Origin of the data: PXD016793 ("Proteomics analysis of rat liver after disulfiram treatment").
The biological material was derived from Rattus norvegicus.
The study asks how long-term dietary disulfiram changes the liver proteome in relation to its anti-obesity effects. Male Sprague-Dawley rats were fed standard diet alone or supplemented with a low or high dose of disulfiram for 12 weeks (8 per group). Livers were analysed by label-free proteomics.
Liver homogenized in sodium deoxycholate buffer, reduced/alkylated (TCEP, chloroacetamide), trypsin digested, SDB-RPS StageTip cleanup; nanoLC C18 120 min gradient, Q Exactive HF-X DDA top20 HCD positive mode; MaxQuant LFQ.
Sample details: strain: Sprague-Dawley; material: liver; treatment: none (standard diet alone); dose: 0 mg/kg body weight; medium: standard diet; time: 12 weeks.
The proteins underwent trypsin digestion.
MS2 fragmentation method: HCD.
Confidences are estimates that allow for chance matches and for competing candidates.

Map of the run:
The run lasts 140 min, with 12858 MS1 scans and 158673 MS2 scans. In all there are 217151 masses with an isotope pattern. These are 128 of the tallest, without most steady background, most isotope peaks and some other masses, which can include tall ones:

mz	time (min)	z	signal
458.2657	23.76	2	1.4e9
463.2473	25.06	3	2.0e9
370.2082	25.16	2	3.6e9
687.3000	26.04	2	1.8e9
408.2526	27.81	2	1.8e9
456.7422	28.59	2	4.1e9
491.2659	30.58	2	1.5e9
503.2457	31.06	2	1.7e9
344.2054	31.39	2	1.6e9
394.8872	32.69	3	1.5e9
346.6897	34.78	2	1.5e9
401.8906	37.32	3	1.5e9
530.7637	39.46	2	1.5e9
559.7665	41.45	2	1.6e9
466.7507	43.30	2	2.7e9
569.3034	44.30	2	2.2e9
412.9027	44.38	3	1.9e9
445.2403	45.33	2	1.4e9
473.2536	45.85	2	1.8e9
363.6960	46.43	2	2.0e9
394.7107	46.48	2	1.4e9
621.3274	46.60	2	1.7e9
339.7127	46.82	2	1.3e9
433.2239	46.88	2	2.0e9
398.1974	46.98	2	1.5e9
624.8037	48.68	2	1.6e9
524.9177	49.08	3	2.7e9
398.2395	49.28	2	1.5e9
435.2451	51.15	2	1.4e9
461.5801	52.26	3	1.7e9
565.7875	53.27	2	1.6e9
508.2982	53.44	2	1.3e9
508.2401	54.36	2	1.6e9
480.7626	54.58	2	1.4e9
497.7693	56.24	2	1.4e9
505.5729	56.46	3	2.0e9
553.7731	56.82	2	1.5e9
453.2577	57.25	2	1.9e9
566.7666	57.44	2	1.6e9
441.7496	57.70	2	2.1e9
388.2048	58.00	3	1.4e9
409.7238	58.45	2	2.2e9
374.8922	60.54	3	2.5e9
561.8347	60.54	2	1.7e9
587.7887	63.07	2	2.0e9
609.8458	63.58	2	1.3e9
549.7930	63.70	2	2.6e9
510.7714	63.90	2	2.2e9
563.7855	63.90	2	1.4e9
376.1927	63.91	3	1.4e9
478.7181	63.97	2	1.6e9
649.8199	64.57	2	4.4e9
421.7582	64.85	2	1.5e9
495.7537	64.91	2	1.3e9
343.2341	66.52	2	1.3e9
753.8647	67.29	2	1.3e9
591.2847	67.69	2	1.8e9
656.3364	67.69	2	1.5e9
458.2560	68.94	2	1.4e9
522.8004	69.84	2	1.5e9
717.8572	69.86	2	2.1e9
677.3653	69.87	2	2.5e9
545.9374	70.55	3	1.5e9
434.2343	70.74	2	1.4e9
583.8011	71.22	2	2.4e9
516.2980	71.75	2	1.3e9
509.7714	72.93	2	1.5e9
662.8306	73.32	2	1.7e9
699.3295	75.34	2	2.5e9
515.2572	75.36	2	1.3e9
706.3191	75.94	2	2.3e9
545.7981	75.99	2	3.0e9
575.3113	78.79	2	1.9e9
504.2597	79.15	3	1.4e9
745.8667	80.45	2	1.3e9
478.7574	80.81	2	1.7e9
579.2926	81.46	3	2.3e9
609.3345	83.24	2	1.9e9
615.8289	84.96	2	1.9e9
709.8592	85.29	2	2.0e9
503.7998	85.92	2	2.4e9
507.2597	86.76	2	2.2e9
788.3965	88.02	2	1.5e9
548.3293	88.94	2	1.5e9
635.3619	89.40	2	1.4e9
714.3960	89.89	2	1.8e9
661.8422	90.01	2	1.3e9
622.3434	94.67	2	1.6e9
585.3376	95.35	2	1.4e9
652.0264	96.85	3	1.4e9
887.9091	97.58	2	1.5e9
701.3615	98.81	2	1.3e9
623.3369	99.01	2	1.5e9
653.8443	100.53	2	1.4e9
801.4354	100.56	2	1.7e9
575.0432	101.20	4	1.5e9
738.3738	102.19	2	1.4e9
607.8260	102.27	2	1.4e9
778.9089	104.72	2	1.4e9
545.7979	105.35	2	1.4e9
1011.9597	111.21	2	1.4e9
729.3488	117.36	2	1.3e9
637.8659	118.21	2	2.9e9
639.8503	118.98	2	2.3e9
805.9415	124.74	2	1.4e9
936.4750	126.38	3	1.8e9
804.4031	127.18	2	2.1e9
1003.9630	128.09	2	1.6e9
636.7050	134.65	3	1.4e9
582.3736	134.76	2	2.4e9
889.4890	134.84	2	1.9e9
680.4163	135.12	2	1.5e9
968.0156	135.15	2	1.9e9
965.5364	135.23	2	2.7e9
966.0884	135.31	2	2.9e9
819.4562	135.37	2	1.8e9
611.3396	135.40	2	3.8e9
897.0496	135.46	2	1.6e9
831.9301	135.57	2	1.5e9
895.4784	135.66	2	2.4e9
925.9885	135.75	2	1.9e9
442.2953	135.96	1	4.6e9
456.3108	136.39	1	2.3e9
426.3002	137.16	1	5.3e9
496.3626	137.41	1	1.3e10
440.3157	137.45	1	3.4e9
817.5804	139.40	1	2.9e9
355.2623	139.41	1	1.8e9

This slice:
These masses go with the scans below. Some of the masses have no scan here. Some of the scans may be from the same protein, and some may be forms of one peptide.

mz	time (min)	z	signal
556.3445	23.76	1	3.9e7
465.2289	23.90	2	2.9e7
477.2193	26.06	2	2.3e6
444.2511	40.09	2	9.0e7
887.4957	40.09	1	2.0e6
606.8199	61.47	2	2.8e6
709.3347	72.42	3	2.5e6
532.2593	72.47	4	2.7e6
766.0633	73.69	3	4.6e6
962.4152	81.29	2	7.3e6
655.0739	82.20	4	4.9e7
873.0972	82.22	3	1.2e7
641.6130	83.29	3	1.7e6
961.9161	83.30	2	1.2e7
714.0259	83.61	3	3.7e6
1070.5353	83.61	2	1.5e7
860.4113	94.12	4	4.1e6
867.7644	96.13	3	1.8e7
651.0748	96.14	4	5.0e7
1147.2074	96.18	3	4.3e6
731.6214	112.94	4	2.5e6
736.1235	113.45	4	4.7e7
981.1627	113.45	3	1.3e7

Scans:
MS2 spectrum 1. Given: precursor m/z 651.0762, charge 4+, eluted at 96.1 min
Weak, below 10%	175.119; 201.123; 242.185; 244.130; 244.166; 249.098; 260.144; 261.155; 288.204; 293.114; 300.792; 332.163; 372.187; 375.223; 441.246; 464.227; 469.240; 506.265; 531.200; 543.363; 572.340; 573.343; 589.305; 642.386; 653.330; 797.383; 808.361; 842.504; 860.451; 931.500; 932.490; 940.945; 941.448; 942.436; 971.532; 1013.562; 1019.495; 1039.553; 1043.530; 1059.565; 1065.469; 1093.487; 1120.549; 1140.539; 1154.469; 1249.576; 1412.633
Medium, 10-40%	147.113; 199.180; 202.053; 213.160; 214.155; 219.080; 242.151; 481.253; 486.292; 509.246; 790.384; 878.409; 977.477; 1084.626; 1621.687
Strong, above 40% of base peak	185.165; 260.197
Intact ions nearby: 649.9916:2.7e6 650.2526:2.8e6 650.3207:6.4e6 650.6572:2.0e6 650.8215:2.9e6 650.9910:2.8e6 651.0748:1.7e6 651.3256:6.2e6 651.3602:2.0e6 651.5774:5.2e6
Peaks accounted for:
mz,ion
147.113,y(1)+ +K
260.197,y(2)+ +I
375.223,y(3)+ +D
506.265,y(4)+ +M
653.330,y(5)+ +F
790.384,y(6)+ +H
1019.495,y(8)+ +TQ
1120.549,y(9)+ +T
1249.576,y(10)+ +E
1412.633,y(11)+ +Y
940.945,y(17)++
213.160,b(2)+ +LV
242.185,y(2)-H2O+
185.165,a(2)+
244.130,internal VSG
372.187,internal SGVQ
469.240,internal PGSAGV
531.200,internal HFMD
941.448,y(17)++ isotope
Candidate sequences:
  LVSGVQHPGSAGVYETTQHFMDIK | secure
Probable co-eluting peptide: AM[+15.9949]LESIGVPLEK, charge 2, m/z 651.85; its peaks: b(2)+ 219.080, b(3)+ 332.163, y(4)+ 486.292, y(6)+ 642.386, y(10)+ 1084.626

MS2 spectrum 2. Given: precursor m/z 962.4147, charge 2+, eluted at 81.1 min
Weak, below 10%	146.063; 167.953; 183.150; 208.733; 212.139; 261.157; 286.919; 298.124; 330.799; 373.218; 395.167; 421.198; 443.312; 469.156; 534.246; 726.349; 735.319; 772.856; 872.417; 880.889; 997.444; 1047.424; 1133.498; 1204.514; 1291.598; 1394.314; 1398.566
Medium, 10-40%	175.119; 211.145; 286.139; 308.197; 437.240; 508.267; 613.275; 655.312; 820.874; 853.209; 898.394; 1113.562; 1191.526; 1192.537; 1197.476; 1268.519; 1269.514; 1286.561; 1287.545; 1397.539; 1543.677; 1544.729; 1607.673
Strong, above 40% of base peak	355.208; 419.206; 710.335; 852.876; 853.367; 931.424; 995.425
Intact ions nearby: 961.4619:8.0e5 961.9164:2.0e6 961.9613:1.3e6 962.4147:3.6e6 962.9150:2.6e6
Peaks accounted for:
mz,ion
175.119,y(1)+ +R
419.206,y(3)+ +PM[+15.9949]
735.319,y(6)+ +SND
995.425,y(8)+ +PY
1197.476,y(10)+ +SD
1268.519,y(11)+ +A
852.876,y(15)++
655.312,b(6)+
726.349,b(7)+ +A
355.208,y(3)-CH4SO+
931.424,y(8)-CH4SO+
1204.514,y(11)-CH4SO+
298.124,b(3)-H2O+
395.167,b(4)-H2O+
308.197,internal PPL
437.240,internal PPLE
1269.514,y(11)+ isotope
Candidate sequences:
  MSPPLEASDPYSNDPM[+15.9949]R at M+1 | probable

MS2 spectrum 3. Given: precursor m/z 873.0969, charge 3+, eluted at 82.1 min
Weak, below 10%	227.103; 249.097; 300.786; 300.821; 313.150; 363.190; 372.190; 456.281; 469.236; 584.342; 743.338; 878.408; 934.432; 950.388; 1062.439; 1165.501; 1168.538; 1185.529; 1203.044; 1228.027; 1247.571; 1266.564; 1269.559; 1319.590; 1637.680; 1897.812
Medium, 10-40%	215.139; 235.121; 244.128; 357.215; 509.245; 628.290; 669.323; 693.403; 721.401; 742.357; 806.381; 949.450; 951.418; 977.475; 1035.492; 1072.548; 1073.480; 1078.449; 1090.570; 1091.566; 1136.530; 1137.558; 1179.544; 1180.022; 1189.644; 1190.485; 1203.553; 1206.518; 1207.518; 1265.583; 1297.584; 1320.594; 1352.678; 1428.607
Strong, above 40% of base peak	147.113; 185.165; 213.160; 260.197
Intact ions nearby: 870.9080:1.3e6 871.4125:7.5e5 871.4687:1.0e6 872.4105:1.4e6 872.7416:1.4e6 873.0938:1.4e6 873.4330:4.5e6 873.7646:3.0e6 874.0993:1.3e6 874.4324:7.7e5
Against scan 1, the neutral mass is about 15.99 Da heavier. Shared peaks include that scan's b(2)+, y(1)+ and y(2)+. Shifted by that mass: that scan's y(5)+ to 669.323, y(6)+ to 806.381, y(8)+ to 1035.492, y(9)+ to 1136.530, y(10)+ to 1265.583.
Peaks accounted for:
mz,ion
147.113,y(1)+ +K
260.197,y(2)+ +I
669.323,y(5)+ +FM[+15.9949]D
806.381,y(6)+ +H
934.432,y(7)+ +Q
1035.492,y(8)+ +T
1136.530,y(9)+ +T
1265.583,y(10)+ +E
1203.044,y(22)++
213.160,b(2)+ +LV
357.215,b(4)+ +SG
456.281,b(5)+ +V
584.342,b(6)+ +Q
721.401,b(7)+ +H
1090.570,b(12)+
1189.644,b(13)+ +V
1352.678,b(14)+ +Y
1179.544,b(22)++
509.245,y(8)-H2O++
1247.571,y(10)-H2O+
1072.548,b(12)-H2O+
185.165,a(2)+
693.403,a(7)+
235.121,internal HP
244.128,internal VSG
313.150,internal PGSA
372.190,internal SGVQ
1091.566,b(12)+ isotope
1203.553,y(22)++ isotope
Candidate sequences:
  LVSGVQHPGSAGVYETTQHFM[+15.9949]DIK | secure

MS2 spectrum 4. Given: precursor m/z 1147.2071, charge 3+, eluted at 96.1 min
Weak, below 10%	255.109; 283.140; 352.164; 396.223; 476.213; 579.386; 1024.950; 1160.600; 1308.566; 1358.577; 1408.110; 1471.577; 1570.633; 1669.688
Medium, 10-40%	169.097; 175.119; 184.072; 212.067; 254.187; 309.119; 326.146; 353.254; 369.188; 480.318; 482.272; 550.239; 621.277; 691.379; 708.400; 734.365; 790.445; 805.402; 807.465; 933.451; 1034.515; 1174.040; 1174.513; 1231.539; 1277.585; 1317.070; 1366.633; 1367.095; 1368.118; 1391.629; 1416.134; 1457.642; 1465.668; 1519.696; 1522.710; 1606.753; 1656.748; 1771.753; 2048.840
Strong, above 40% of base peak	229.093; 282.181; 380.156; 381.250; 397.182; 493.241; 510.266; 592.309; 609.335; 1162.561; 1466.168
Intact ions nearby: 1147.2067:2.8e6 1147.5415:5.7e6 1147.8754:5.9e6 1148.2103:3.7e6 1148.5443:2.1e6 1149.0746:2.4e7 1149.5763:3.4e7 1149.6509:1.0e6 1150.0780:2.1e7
Peaks accounted for:
mz,ion
175.119,y(1)+ +R
550.239,y(4)+ +SC[+57.0215]Q
621.277,y(5)+ +A
734.365,y(6)+ +L
805.402,y(7)+ +A
933.451,y(8)+ +Q
1034.515,y(9)+ +T
1162.561,y(11)+ +GA
1277.585,y(12)+ +D
1391.629,y(13)+ +N
1519.696,y(14)+ +Q
1656.748,y(15)+ +H
1771.753,y(16)+ +D
1024.950,y(18)++ +NY
1174.040,y(21)++ +GQI
1231.539,y(22)++ +N[+0.9840]
1317.070,y(24)++ +GN
1416.134,y(26)++ +VV
1465.668,y(27)++ +V
229.093,b(2)+ +NN
326.146,b(3)+ +P
397.182,b(4)+ +A
510.266,b(5)+ +I
609.335,b(6)+ +V
708.400,b(7)+ +V
807.465,b(8)+ +V
1308.566,y(24)-NH3++
212.067,b(2)-NH3+
309.119,b(3)-NH3+
380.156,b(4)-NH3+
493.241,b(5)-NH3+
592.309,b(6)-NH3+
691.379,b(7)-NH3+
790.445,b(8)-NH3+
369.188,a(4)+
482.272,a(5)+
169.097,internal PA
282.181,internal PAI
283.140,internal NPA
381.250,internal PAIV
396.223,internal NPAI
480.318,internal PAIVV
579.386,internal PAIVVV
1466.168,y(27)++ isotope
Candidate sequences:
  NNPAIVVVGNN[+0.9840]GQINYDHQNDGATQALASC[+57.0215]QR | favoured
  NNPAIVVVGNNGQ[+0.9840]INYDHQNDGATQALASC[+57.0215]QR | outside chance
  NNPAIVVVGNNGQIN[+0.9840]YDHQNDGATQALASC[+57.0215]QR | outside chance
The peaks do not settle the modification site.

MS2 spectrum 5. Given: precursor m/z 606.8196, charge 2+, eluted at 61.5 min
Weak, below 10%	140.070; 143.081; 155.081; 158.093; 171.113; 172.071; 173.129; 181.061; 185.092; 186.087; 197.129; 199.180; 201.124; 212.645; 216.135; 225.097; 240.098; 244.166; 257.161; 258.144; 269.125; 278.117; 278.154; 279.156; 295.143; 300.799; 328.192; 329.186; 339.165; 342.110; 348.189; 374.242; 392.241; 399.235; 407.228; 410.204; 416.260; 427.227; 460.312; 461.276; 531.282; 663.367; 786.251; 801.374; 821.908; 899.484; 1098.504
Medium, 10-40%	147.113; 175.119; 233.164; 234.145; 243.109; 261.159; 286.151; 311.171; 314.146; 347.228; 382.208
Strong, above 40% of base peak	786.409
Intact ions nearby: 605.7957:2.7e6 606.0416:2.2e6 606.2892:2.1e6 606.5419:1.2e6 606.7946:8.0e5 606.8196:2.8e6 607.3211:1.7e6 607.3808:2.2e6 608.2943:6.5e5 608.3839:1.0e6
Peaks accounted for:
mz,ion
175.119,y(1)+ +R
416.260,y(3)+ +QI
531.282,y(4)+ +D
786.409,y(7)+ +PSA
899.484,y(8)+ +I
243.109,b(3)+ +AGN
314.146,b(4)+ +A
427.227,b(5)+ +I
158.093,y(1)-NH3+
399.235,y(3)-NH3+
225.097,b(3)-H2O+
410.204,b(5)-NH3+
286.151,a(4)+
172.071,internal GN
185.092,internal PS
186.087,internal NA
Candidate sequences:
  AGNAIPSADQIR | secure

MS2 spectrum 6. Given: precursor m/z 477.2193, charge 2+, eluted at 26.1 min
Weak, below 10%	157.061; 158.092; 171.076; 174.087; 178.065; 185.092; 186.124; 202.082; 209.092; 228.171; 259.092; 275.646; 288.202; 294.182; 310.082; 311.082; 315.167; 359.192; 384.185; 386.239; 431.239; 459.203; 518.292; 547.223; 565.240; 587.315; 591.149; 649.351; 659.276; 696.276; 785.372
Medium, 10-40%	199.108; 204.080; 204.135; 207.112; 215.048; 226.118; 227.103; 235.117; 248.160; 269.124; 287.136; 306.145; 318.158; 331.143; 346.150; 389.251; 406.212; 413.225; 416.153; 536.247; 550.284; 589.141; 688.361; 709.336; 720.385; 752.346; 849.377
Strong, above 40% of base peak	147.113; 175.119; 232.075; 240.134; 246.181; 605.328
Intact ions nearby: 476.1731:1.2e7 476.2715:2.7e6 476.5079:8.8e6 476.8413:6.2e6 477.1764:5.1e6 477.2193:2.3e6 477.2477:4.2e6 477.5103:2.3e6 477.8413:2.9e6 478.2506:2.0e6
Peaks accounted for:
mz,ion
175.119,y(1)+ +R
288.202,y(2)+ +L
389.251,y(3)+ +T
518.292,y(4)+ +E
605.328,y(5)+ +S
752.346,y(6)+ +M[+15.9949]
202.082,b(2)+ +NS
158.092,y(1)-NH3+
587.315,y(5)-H2O+
688.361,y(6)-CH4SO+
174.087,a(2)+
Candidate sequences:
  NSM[+15.9949]SETLR | probable
Probable co-eluting peptide: SFAVHTHR, charge 2, m/z 477.75; its peaks: b(3)+ 306.145, y(3)+ 413.225, y(4)+ 550.284, y(5)+ 649.351, y(6)+ 720.385

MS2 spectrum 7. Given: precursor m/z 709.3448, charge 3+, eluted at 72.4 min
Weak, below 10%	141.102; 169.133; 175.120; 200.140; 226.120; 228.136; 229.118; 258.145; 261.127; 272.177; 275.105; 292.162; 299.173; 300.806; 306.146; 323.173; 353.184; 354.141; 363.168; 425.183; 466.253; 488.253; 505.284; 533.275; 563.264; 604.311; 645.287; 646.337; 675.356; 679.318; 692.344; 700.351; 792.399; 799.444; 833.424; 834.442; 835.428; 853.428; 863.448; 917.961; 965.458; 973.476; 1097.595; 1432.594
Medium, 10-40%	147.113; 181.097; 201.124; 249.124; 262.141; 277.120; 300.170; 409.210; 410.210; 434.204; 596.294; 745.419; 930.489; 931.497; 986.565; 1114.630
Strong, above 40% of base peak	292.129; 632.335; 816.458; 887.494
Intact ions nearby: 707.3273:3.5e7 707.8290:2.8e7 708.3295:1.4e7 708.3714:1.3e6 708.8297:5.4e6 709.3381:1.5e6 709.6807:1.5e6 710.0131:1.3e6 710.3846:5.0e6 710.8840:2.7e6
Peaks accounted for:
mz,ion
147.113,y(1)+ +K
853.428,y(13)++
917.961,y(14)++ +E
292.129,b(2)+ +YQ
973.476,y(15)-NH3++
275.105,b(2)-NH3+
Candidate sequences:
  YQEEFEHFQQELDKKK | uncertain

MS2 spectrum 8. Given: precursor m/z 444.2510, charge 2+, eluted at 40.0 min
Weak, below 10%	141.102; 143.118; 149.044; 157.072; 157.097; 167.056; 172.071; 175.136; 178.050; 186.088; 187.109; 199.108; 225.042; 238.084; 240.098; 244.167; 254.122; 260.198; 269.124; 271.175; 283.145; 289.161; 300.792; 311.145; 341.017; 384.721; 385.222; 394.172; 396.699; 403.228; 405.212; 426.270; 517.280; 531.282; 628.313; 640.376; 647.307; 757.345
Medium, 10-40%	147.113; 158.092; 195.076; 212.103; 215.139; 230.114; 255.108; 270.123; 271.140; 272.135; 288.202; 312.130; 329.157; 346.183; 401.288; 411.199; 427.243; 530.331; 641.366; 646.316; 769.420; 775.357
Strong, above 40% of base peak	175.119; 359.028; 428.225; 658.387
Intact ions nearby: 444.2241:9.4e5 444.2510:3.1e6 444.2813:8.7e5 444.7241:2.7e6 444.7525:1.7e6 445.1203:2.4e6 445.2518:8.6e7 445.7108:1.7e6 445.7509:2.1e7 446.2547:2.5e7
Peaks accounted for:
mz,ion
175.119,y(1)+ +R
288.202,y(2)+ +L
401.288,y(3)+ +I
530.331,y(4)+ +E
658.387,y(5)+ +Q
230.114,b(2)+ +TQ
158.092,y(1)-NH3+
271.175,y(2)-NH3+
640.376,y(5)-H2O+
641.366,y(5)-NH3+
769.420,y(6)-NH3+
384.721,y(6)-H2O++
212.103,b(2)-H2O+
Candidate sequences:
  TQQEILR | secure

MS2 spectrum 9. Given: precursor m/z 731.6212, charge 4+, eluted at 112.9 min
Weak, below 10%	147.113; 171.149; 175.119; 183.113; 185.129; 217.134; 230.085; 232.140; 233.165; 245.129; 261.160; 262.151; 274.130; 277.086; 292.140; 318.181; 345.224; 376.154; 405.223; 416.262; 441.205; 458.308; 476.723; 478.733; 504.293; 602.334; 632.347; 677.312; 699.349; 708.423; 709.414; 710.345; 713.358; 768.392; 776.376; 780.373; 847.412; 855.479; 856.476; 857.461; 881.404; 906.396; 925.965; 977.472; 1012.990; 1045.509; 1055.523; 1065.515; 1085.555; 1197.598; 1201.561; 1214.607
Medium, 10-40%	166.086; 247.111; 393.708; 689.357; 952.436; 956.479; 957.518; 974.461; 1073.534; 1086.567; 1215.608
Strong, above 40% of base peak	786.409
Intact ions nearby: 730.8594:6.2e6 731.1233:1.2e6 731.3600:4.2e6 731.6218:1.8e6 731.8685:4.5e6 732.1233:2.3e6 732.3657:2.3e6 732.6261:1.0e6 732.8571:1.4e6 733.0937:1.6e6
Peaks accounted for:
mz,ion
175.119,y(1)+ +R
416.262,y(3)+ +QI
689.357,y(6)+ +SAD
786.409,y(7)+ +P
393.708,y(7)++
925.965,y(17)++
292.140,b(3)+ +GPH
405.223,b(4)+ +L
504.293,b(5)+ +V
632.347,b(6)+ +Q
974.461,b(10)+
1073.534,b(11)+ +V
977.472,b(19)++
1012.990,b(20)++ +A
713.358,b(21)+++ +I
768.392,y(7)-H2O+
274.130,b(3)-H2O+
478.733,b(10)-H2O++
1055.523,b(11)-H2O+
847.412,b(16)-H2O++
185.129,internal AI
217.134,internal PF-CO
245.129,internal PF
Candidate sequences:
  GPHLVQSD[-18.0106]GTVPFWAHAGNAIPSADQIR | outside chance
  GPHLVQSDGT[-18.0106]VPFWAHAGNAIPSADQIR | outside chance
  GPHLVQS[-18.0106]DGTVPFWAHAGNAIPSADQIR | outside chance
The peaks do not settle the modification site.

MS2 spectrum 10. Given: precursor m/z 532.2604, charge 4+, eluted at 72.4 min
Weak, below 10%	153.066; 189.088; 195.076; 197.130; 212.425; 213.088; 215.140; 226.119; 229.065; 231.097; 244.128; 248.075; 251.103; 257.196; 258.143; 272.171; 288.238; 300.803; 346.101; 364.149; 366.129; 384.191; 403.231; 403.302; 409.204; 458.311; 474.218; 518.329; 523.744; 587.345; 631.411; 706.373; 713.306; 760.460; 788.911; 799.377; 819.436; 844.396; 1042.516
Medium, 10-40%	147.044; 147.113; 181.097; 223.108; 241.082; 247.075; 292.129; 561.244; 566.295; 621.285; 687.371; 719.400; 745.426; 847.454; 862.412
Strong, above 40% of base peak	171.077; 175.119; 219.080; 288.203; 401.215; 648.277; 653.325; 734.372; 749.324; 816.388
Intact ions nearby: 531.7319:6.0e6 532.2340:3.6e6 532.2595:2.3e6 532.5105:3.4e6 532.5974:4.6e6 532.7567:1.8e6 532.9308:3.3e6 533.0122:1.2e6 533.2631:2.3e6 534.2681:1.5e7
Peaks accounted for:
mz,ion
147.113,y(1)+ +K
403.302,y(3)+ +KK
518.329,y(4)+ +D
631.411,y(5)+ +L
760.460,y(6)+ +E
788.911,y(12)++
292.129,b(2)+ +YQ
257.196,y(2)-H2O+
706.373,y(11)-H2O++
Candidate sequences:
  YQEEFEHFQQELDKKK | probable
Probable co-eluting peptide: KESEFLLTSC[+57.0215]PER, charge 3, m/z 532.60; its peaks: y(1)+ 175.119, b(2)+ 258.143, y(3)+ 401.215, b(4)+ 474.218, y(4)+ 561.244, b(5)+ 621.285, y(5)+ 648.277, b(6)+ 734.372, y(6)+ 749.324, b(7)+ 847.454, y(7)+ 862.412

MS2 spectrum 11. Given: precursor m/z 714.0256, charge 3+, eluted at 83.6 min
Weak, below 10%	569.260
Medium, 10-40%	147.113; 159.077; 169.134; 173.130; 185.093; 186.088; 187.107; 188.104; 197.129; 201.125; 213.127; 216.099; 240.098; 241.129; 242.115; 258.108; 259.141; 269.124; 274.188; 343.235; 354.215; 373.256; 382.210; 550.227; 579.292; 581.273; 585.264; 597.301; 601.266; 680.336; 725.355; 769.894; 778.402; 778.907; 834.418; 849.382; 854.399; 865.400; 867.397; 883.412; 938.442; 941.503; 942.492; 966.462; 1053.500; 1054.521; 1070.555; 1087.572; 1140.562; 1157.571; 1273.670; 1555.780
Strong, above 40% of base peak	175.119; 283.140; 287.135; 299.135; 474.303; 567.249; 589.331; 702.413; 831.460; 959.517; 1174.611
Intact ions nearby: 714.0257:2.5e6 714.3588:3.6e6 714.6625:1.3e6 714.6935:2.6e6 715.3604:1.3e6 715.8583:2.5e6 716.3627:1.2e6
Peaks accounted for:
mz,ion
175.119,y(1)+ +R
274.188,y(2)+ +V
373.256,y(3)+ +V
474.303,y(4)+ +T
589.331,y(5)+ +D
702.413,y(6)+ +L
831.460,y(7)+ +E
959.517,y(8)+ +Q
1087.572,y(9)+ +Q
1174.611,y(10)+ +S
1273.670,y(11)+ +V
778.402,y(14)++ +PGQ
186.088,b(3)+ +GAG
287.135,b(4)+ +T
585.264,b(7)+ +P[+15.9949]GQ
867.397,b(10)+ +PGQ
966.462,b(11)+ +V
1053.500,b(12)+ +S
941.503,y(8)-H2O+
942.492,y(8)-NH3+
1070.555,y(9)-NH3+
1157.571,y(10)-NH3+
579.292,y(10)-NH3++
769.894,y(14)-NH3++
269.124,b(4)-H2O+
567.249,b(7)-H2O+
849.382,b(10)-H2O+
259.141,a(4)+
159.077,internal GT
173.130,internal TV-CO
187.107,internal VS
188.104,internal SQ-CO
201.125,internal TV
216.099,internal SQ
240.098,internal QE-H2O
258.108,internal QE
283.140,internal GQP
299.135,internal P[+15.9949]GQ
382.210,internal PGQV
597.301,internal PGQVSQ
778.907,y(14)++ isotope
Candidate sequences:
  GAGTP[+15.9949]GQPGQVSQQELDTVVR | favoured

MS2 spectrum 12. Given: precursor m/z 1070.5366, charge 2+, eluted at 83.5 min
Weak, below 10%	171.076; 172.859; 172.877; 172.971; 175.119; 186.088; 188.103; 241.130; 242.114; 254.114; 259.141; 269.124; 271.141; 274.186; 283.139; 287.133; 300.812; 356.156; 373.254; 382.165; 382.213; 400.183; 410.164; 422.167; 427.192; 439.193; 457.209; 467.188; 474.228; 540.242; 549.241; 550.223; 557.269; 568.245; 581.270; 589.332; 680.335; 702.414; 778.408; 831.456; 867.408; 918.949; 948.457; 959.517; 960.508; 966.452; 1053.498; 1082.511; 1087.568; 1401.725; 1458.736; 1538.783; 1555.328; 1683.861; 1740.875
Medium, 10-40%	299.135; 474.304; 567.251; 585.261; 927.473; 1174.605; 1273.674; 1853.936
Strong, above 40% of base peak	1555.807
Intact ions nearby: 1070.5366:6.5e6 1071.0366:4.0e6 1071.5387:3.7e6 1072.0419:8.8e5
Peaks accounted for:
mz,ion
175.119,y(1)+ +R
274.186,y(2)+ +V
373.254,y(3)+ +V
474.304,y(4)+ +T
589.332,y(5)+ +D
702.414,y(6)+ +L
831.456,y(7)+ +E
959.517,y(8)+ +Q
1087.568,y(9)+ +Q
1174.605,y(10)+ +S
1273.674,y(11)+ +V
1401.725,y(12)+ +Q
1458.736,y(13)+ +G
1555.807,y(14)+ +P
778.408,y(14)++
1683.861,y(15)+ +Q
1740.875,y(16)+ +G
1853.936,y(17)+ +P[+15.9949]
927.473,y(17)++
186.088,b(3)+ +GAG
287.133,b(4)+ +T
400.183,b(5)+ +P[+15.9949]
457.209,b(6)+ +G
585.261,b(7)+ +Q
867.408,b(10)+ +PGQ
966.452,b(11)+ +V
1053.498,b(12)+ +S
1538.783,y(14)-NH3+
918.949,y(17)-NH3++
269.124,b(4)-H2O+
382.165,b(5)-H2O+
439.193,b(6)-H2O+
567.251,b(7)-H2O+
568.245,b(7)-NH3+
948.457,b(11)-H2O+
259.141,a(4)+
557.269,a(7)+
171.076,internal P[+15.9949]G
283.139,internal GQP
299.135,internal P[+15.9949]GQ
581.270,internal P[+15.9949]GQPGQ
Candidate sequences:
  GAGTP[+15.9949]GQPGQVSQQELDTVVR | probable

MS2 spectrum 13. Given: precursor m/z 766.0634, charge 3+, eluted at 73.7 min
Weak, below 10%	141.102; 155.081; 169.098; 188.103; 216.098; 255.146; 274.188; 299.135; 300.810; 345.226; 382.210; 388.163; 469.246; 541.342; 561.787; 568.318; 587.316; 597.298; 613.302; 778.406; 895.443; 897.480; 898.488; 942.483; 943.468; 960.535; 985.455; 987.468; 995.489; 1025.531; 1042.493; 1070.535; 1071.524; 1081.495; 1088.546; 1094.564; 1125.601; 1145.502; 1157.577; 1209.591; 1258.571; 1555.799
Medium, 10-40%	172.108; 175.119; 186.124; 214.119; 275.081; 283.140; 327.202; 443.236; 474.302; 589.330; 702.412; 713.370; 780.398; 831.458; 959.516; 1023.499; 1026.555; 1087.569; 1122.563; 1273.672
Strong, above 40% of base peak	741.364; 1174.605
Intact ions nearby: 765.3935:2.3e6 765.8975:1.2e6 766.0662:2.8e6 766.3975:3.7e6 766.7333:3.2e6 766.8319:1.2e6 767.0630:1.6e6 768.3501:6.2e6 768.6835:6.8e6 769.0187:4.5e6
Compared with scan 12, this peptide measures about 156.11 Da heavier. Recurring here: scan 12's y(6)+, y(7)+, y(8)+, y(9)+, y(10)+, y(11)+, y(14)+ and y(14)++. Shifted by that mass: scan 12's b(4)+ to 443.236 (b(5)+ here), b(7)+ to 741.364 (b(8)+ here), b(10)+ to 1023.499 (b(11)+ here), b(11)+ to 1122.563 (b(12)+ here), b(12)+ to 1209.591 (b(13)+ here).
Peaks accounted for:
mz,ion
175.119,y(1)+ +R
274.188,y(2)+ +V
474.302,y(4)+ +TV
589.330,y(5)+ +D
702.412,y(6)+ +L
831.458,y(7)+ +E
959.516,y(8)+ +Q
1087.569,y(9)+ +Q
1174.605,y(10)+ +S
1273.672,y(11)+ +V
1555.799,y(14)+ +PGQ
778.406,y(14)++
1070.535,y(21)++
443.236,b(5)+
613.302,b(7)+ +P[+15.9949]G
741.364,b(8)+ +Q
895.443,b(10)+ +PG
1023.499,b(11)+ +Q
1122.563,b(12)+ +V
561.787,b(12)++
1209.591,b(13)+ +S
942.483,y(8)-NH3+
1157.577,y(10)-NH3+
713.370,a(8)+
1094.564,a(12)+
155.081,internal PG
188.103,internal SQ-CO
216.098,internal SQ
283.140,internal GQP
299.135,internal P[+15.9949]GQ
382.210,internal PGQV
597.298,internal PGQVSQ
Candidate sequences:
  RGAGTP[+15.9949]GQPGQVSQQELDTVVR | favoured

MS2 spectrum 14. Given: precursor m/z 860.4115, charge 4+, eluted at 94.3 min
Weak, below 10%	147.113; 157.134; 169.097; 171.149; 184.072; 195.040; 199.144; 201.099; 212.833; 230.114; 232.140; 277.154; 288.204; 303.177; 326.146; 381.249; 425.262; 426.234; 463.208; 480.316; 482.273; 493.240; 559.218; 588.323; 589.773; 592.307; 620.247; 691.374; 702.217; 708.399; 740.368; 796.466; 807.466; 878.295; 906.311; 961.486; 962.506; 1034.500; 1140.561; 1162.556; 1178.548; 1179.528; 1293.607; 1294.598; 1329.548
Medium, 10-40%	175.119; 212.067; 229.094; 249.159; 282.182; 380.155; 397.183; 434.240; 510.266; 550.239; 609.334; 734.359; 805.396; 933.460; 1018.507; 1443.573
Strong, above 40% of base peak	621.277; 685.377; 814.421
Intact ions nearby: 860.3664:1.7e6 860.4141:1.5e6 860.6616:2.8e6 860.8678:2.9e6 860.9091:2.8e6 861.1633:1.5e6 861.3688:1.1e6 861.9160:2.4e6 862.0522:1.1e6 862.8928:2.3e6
Peaks accounted for:
mz,ion
175.119,y(1)+ +R
303.177,y(2)+ +Q
463.208,y(3)+ +C[+57.0215]
550.239,y(4)+ +S
621.277,y(5)+ +A
734.359,y(6)+ +L
805.396,y(7)+ +A
933.460,y(8)+ +Q
1034.500,y(9)+ +T
1162.556,y(11)+ +GA
229.094,b(2)+ +NN
326.146,b(3)+ +P
397.183,b(4)+ +A
510.266,b(5)+ +I
609.334,b(6)+ +V
708.399,b(7)+ +V
807.466,b(8)+ +V
212.067,b(2)-NH3+
380.155,b(4)-NH3+
493.240,b(5)-NH3+
592.307,b(6)-NH3+
691.374,b(7)-NH3+
201.099,a(2)+
482.273,a(5)+
169.097,internal PA
171.149,internal VV-CO
199.144,internal VV
230.114,internal TQ
282.182,internal PAI
381.249,internal PAIV
480.316,internal PAIVV
Candidate sequences:
  NNPAIVVVGNNGQINYDHQNDGATQALASC[+57.0215]QR | secure

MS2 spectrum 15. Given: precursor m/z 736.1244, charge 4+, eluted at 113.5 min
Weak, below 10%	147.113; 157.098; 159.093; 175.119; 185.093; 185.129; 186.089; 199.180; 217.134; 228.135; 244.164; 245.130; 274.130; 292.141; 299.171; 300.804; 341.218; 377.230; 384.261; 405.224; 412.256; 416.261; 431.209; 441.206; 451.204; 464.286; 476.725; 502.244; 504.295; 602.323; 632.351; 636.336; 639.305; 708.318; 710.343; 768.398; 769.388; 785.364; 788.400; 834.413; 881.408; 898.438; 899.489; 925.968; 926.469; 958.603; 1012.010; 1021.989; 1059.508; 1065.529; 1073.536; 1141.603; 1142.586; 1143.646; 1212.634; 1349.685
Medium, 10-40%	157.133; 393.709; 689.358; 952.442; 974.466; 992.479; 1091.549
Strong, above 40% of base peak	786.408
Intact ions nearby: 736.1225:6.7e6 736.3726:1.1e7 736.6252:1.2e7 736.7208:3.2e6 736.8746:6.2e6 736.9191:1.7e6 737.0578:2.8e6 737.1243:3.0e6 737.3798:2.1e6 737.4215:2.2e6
Compared with scan 5, this peptide measures about 1728.84 Da heavier. Shared peaks include that scan's y(1)+, y(3)+, y(7)+ and y(8)+.
Peaks accounted for:
mz,ion
175.119,y(1)+ +R
416.261,y(3)+ +QI
602.323,y(5)+ +AD
689.358,y(6)+ +S
786.408,y(7)+ +P
393.709,y(7)++
899.489,y(8)+ +I
1141.603,y(11)+ +GNA
1212.634,y(12)+ +A
1349.685,y(13)+ +H
925.968,y(17)++
292.141,b(3)+ +GPH
405.224,b(4)+ +L
504.295,b(5)+ +V
632.351,b(6)+ +Q
834.413,b(8)+ +SD
992.479,b(10)+ +GT
1091.549,b(11)+ +V
1021.989,b(20)++
768.398,y(7)-H2O+
769.388,y(7)-NH3+
274.130,b(3)-H2O+
974.466,b(10)-H2O+
1073.536,b(11)-H2O+
377.230,a(4)+
157.098,internal PS-CO
157.133,internal AI-CO
185.093,internal PS
185.129,internal AI
186.089,internal NA
217.134,internal PF-CO
228.135,internal VQ
245.130,internal PF
299.171,internal NAI
341.218,internal LVQ
431.209,internal PFW
502.244,internal PFWA
639.305,internal PFWAH
710.343,internal PFWAHA
159.093,immonium W
926.469,y(17)++ isotope
Candidate sequences:
  GPHLVQSDGTVPFWAHAGNAIPSADQIR | secure

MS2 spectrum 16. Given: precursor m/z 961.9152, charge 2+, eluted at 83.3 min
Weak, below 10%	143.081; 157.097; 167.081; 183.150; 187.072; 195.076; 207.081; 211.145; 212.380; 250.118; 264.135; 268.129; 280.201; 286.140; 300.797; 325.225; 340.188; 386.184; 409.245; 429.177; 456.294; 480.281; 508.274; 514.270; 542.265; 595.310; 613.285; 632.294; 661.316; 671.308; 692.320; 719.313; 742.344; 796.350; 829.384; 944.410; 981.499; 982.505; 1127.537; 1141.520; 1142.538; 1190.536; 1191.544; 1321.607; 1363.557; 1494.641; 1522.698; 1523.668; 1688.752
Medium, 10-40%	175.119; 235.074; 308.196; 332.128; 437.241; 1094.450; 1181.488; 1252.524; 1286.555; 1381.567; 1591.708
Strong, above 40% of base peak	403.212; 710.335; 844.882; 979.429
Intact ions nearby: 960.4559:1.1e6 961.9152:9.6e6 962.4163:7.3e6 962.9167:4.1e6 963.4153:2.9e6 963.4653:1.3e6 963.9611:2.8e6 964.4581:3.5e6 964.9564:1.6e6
Peaks accounted for:
mz,ion
175.119,y(1)+ +R
403.212,y(3)+ +PM
719.313,y(6)+ +SND
979.429,y(8)+ +PY
1094.450,y(9)+ +D
1181.488,y(10)+ +S
1252.524,y(11)+ +A
1381.567,y(12)+ +E
1494.641,y(13)+ +L
1591.708,y(14)+ +P
796.350,y(14)++
1688.752,y(15)+ +P
844.882,y(15)++
235.074,b(2)+ +M[+15.9949]S
332.128,b(3)+ +P
429.177,b(4)+ +P
542.265,b(5)+ +L
671.308,b(6)+ +E
742.344,b(7)+ +A
829.384,b(8)+ +S
944.410,b(9)+ +D
386.184,y(3)-NH3+
1363.557,y(12)-H2O+
268.129,b(3)-CH4SO+
207.081,a(2)+
514.270,a(5)+
183.150,internal PL-CO
211.145,internal PL
308.196,internal PPL
340.188,internal PLE
437.241,internal PPLE
508.274,internal PPLEA
595.310,internal PPLEAS
613.285,internal PLEASD
Candidate sequences:
  M[+15.9949]SPPLEASDPYSNDPMR | secure

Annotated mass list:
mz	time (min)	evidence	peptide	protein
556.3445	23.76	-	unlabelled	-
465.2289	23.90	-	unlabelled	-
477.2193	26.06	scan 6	NSM[+15.9949]SETLR	a variant or close relative of Lman1
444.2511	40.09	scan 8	TQQEILR	a variant or close relative of Lman1
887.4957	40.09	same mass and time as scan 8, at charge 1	TQQEILR	a variant or close relative of Lman1
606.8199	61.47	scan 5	AGNAIPSADQIR	Lman1
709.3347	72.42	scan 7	YQEEFEHFQQELDKKK (uncertain)	Lman1, if the peptide is right
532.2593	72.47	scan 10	YQEEFEHFQQELDKKK	Lman1
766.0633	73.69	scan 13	RGAGTP[+15.9949]GQPGQVSQQELDTVVR (uncertain)	Lman1, if the peptide is right
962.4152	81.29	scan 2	MSPPLEASDPYSNDPM[+15.9949]R at M+1	Suox
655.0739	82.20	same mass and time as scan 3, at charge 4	LVSGVQHPGSAGVYETTQHFM[+15.9949]DIK	Lman1
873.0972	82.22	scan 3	LVSGVQHPGSAGVYETTQHFM[+15.9949]DIK	Lman1
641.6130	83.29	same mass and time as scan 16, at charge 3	M[+15.9949]SPPLEASDPYSNDPMR	Suox
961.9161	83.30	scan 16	M[+15.9949]SPPLEASDPYSNDPMR	Suox
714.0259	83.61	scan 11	GAGTP[+15.9949]GQPGQVSQQELDTVVR (uncertain)	Lman1, if the peptide is right
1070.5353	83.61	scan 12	GAGTP[+15.9949]GQPGQVSQQELDTVVR	Lman1
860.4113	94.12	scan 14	NNPAIVVVGNNGQINYDHQNDGATQALASC[+57.0215]QR	Lman1
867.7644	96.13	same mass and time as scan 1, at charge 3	LVSGVQHPGSAGVYETTQHFMDIK	Lman1
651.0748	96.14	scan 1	LVSGVQHPGSAGVYETTQHFMDIK	Lman1
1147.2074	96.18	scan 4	NNPAIVVVGNN[+0.9840]GQINYDHQNDGATQALASC[+57.0215]QR (site uncertain)	Lman1
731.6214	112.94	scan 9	GPHLVQSD[-18.0106]GTVPFWAHAGNAIPSADQIR (only a guess)	Lman1, if the peptide is right
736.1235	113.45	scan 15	GPHLVQSDGTVPFWAHAGNAIPSADQIR	Lman1
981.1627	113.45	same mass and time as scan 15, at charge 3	GPHLVQSDGTVPFWAHAGNAIPSADQIR	Lman1

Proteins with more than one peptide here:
- Scans 1, 3, 4, 5, 6, 8, 10, 12, 14 and 15: 8 peptides of Protein ERGIC-53 (Lman1, Q62902) or of its close relatives. Scans 7, 9, 11 and 13 may belong here too.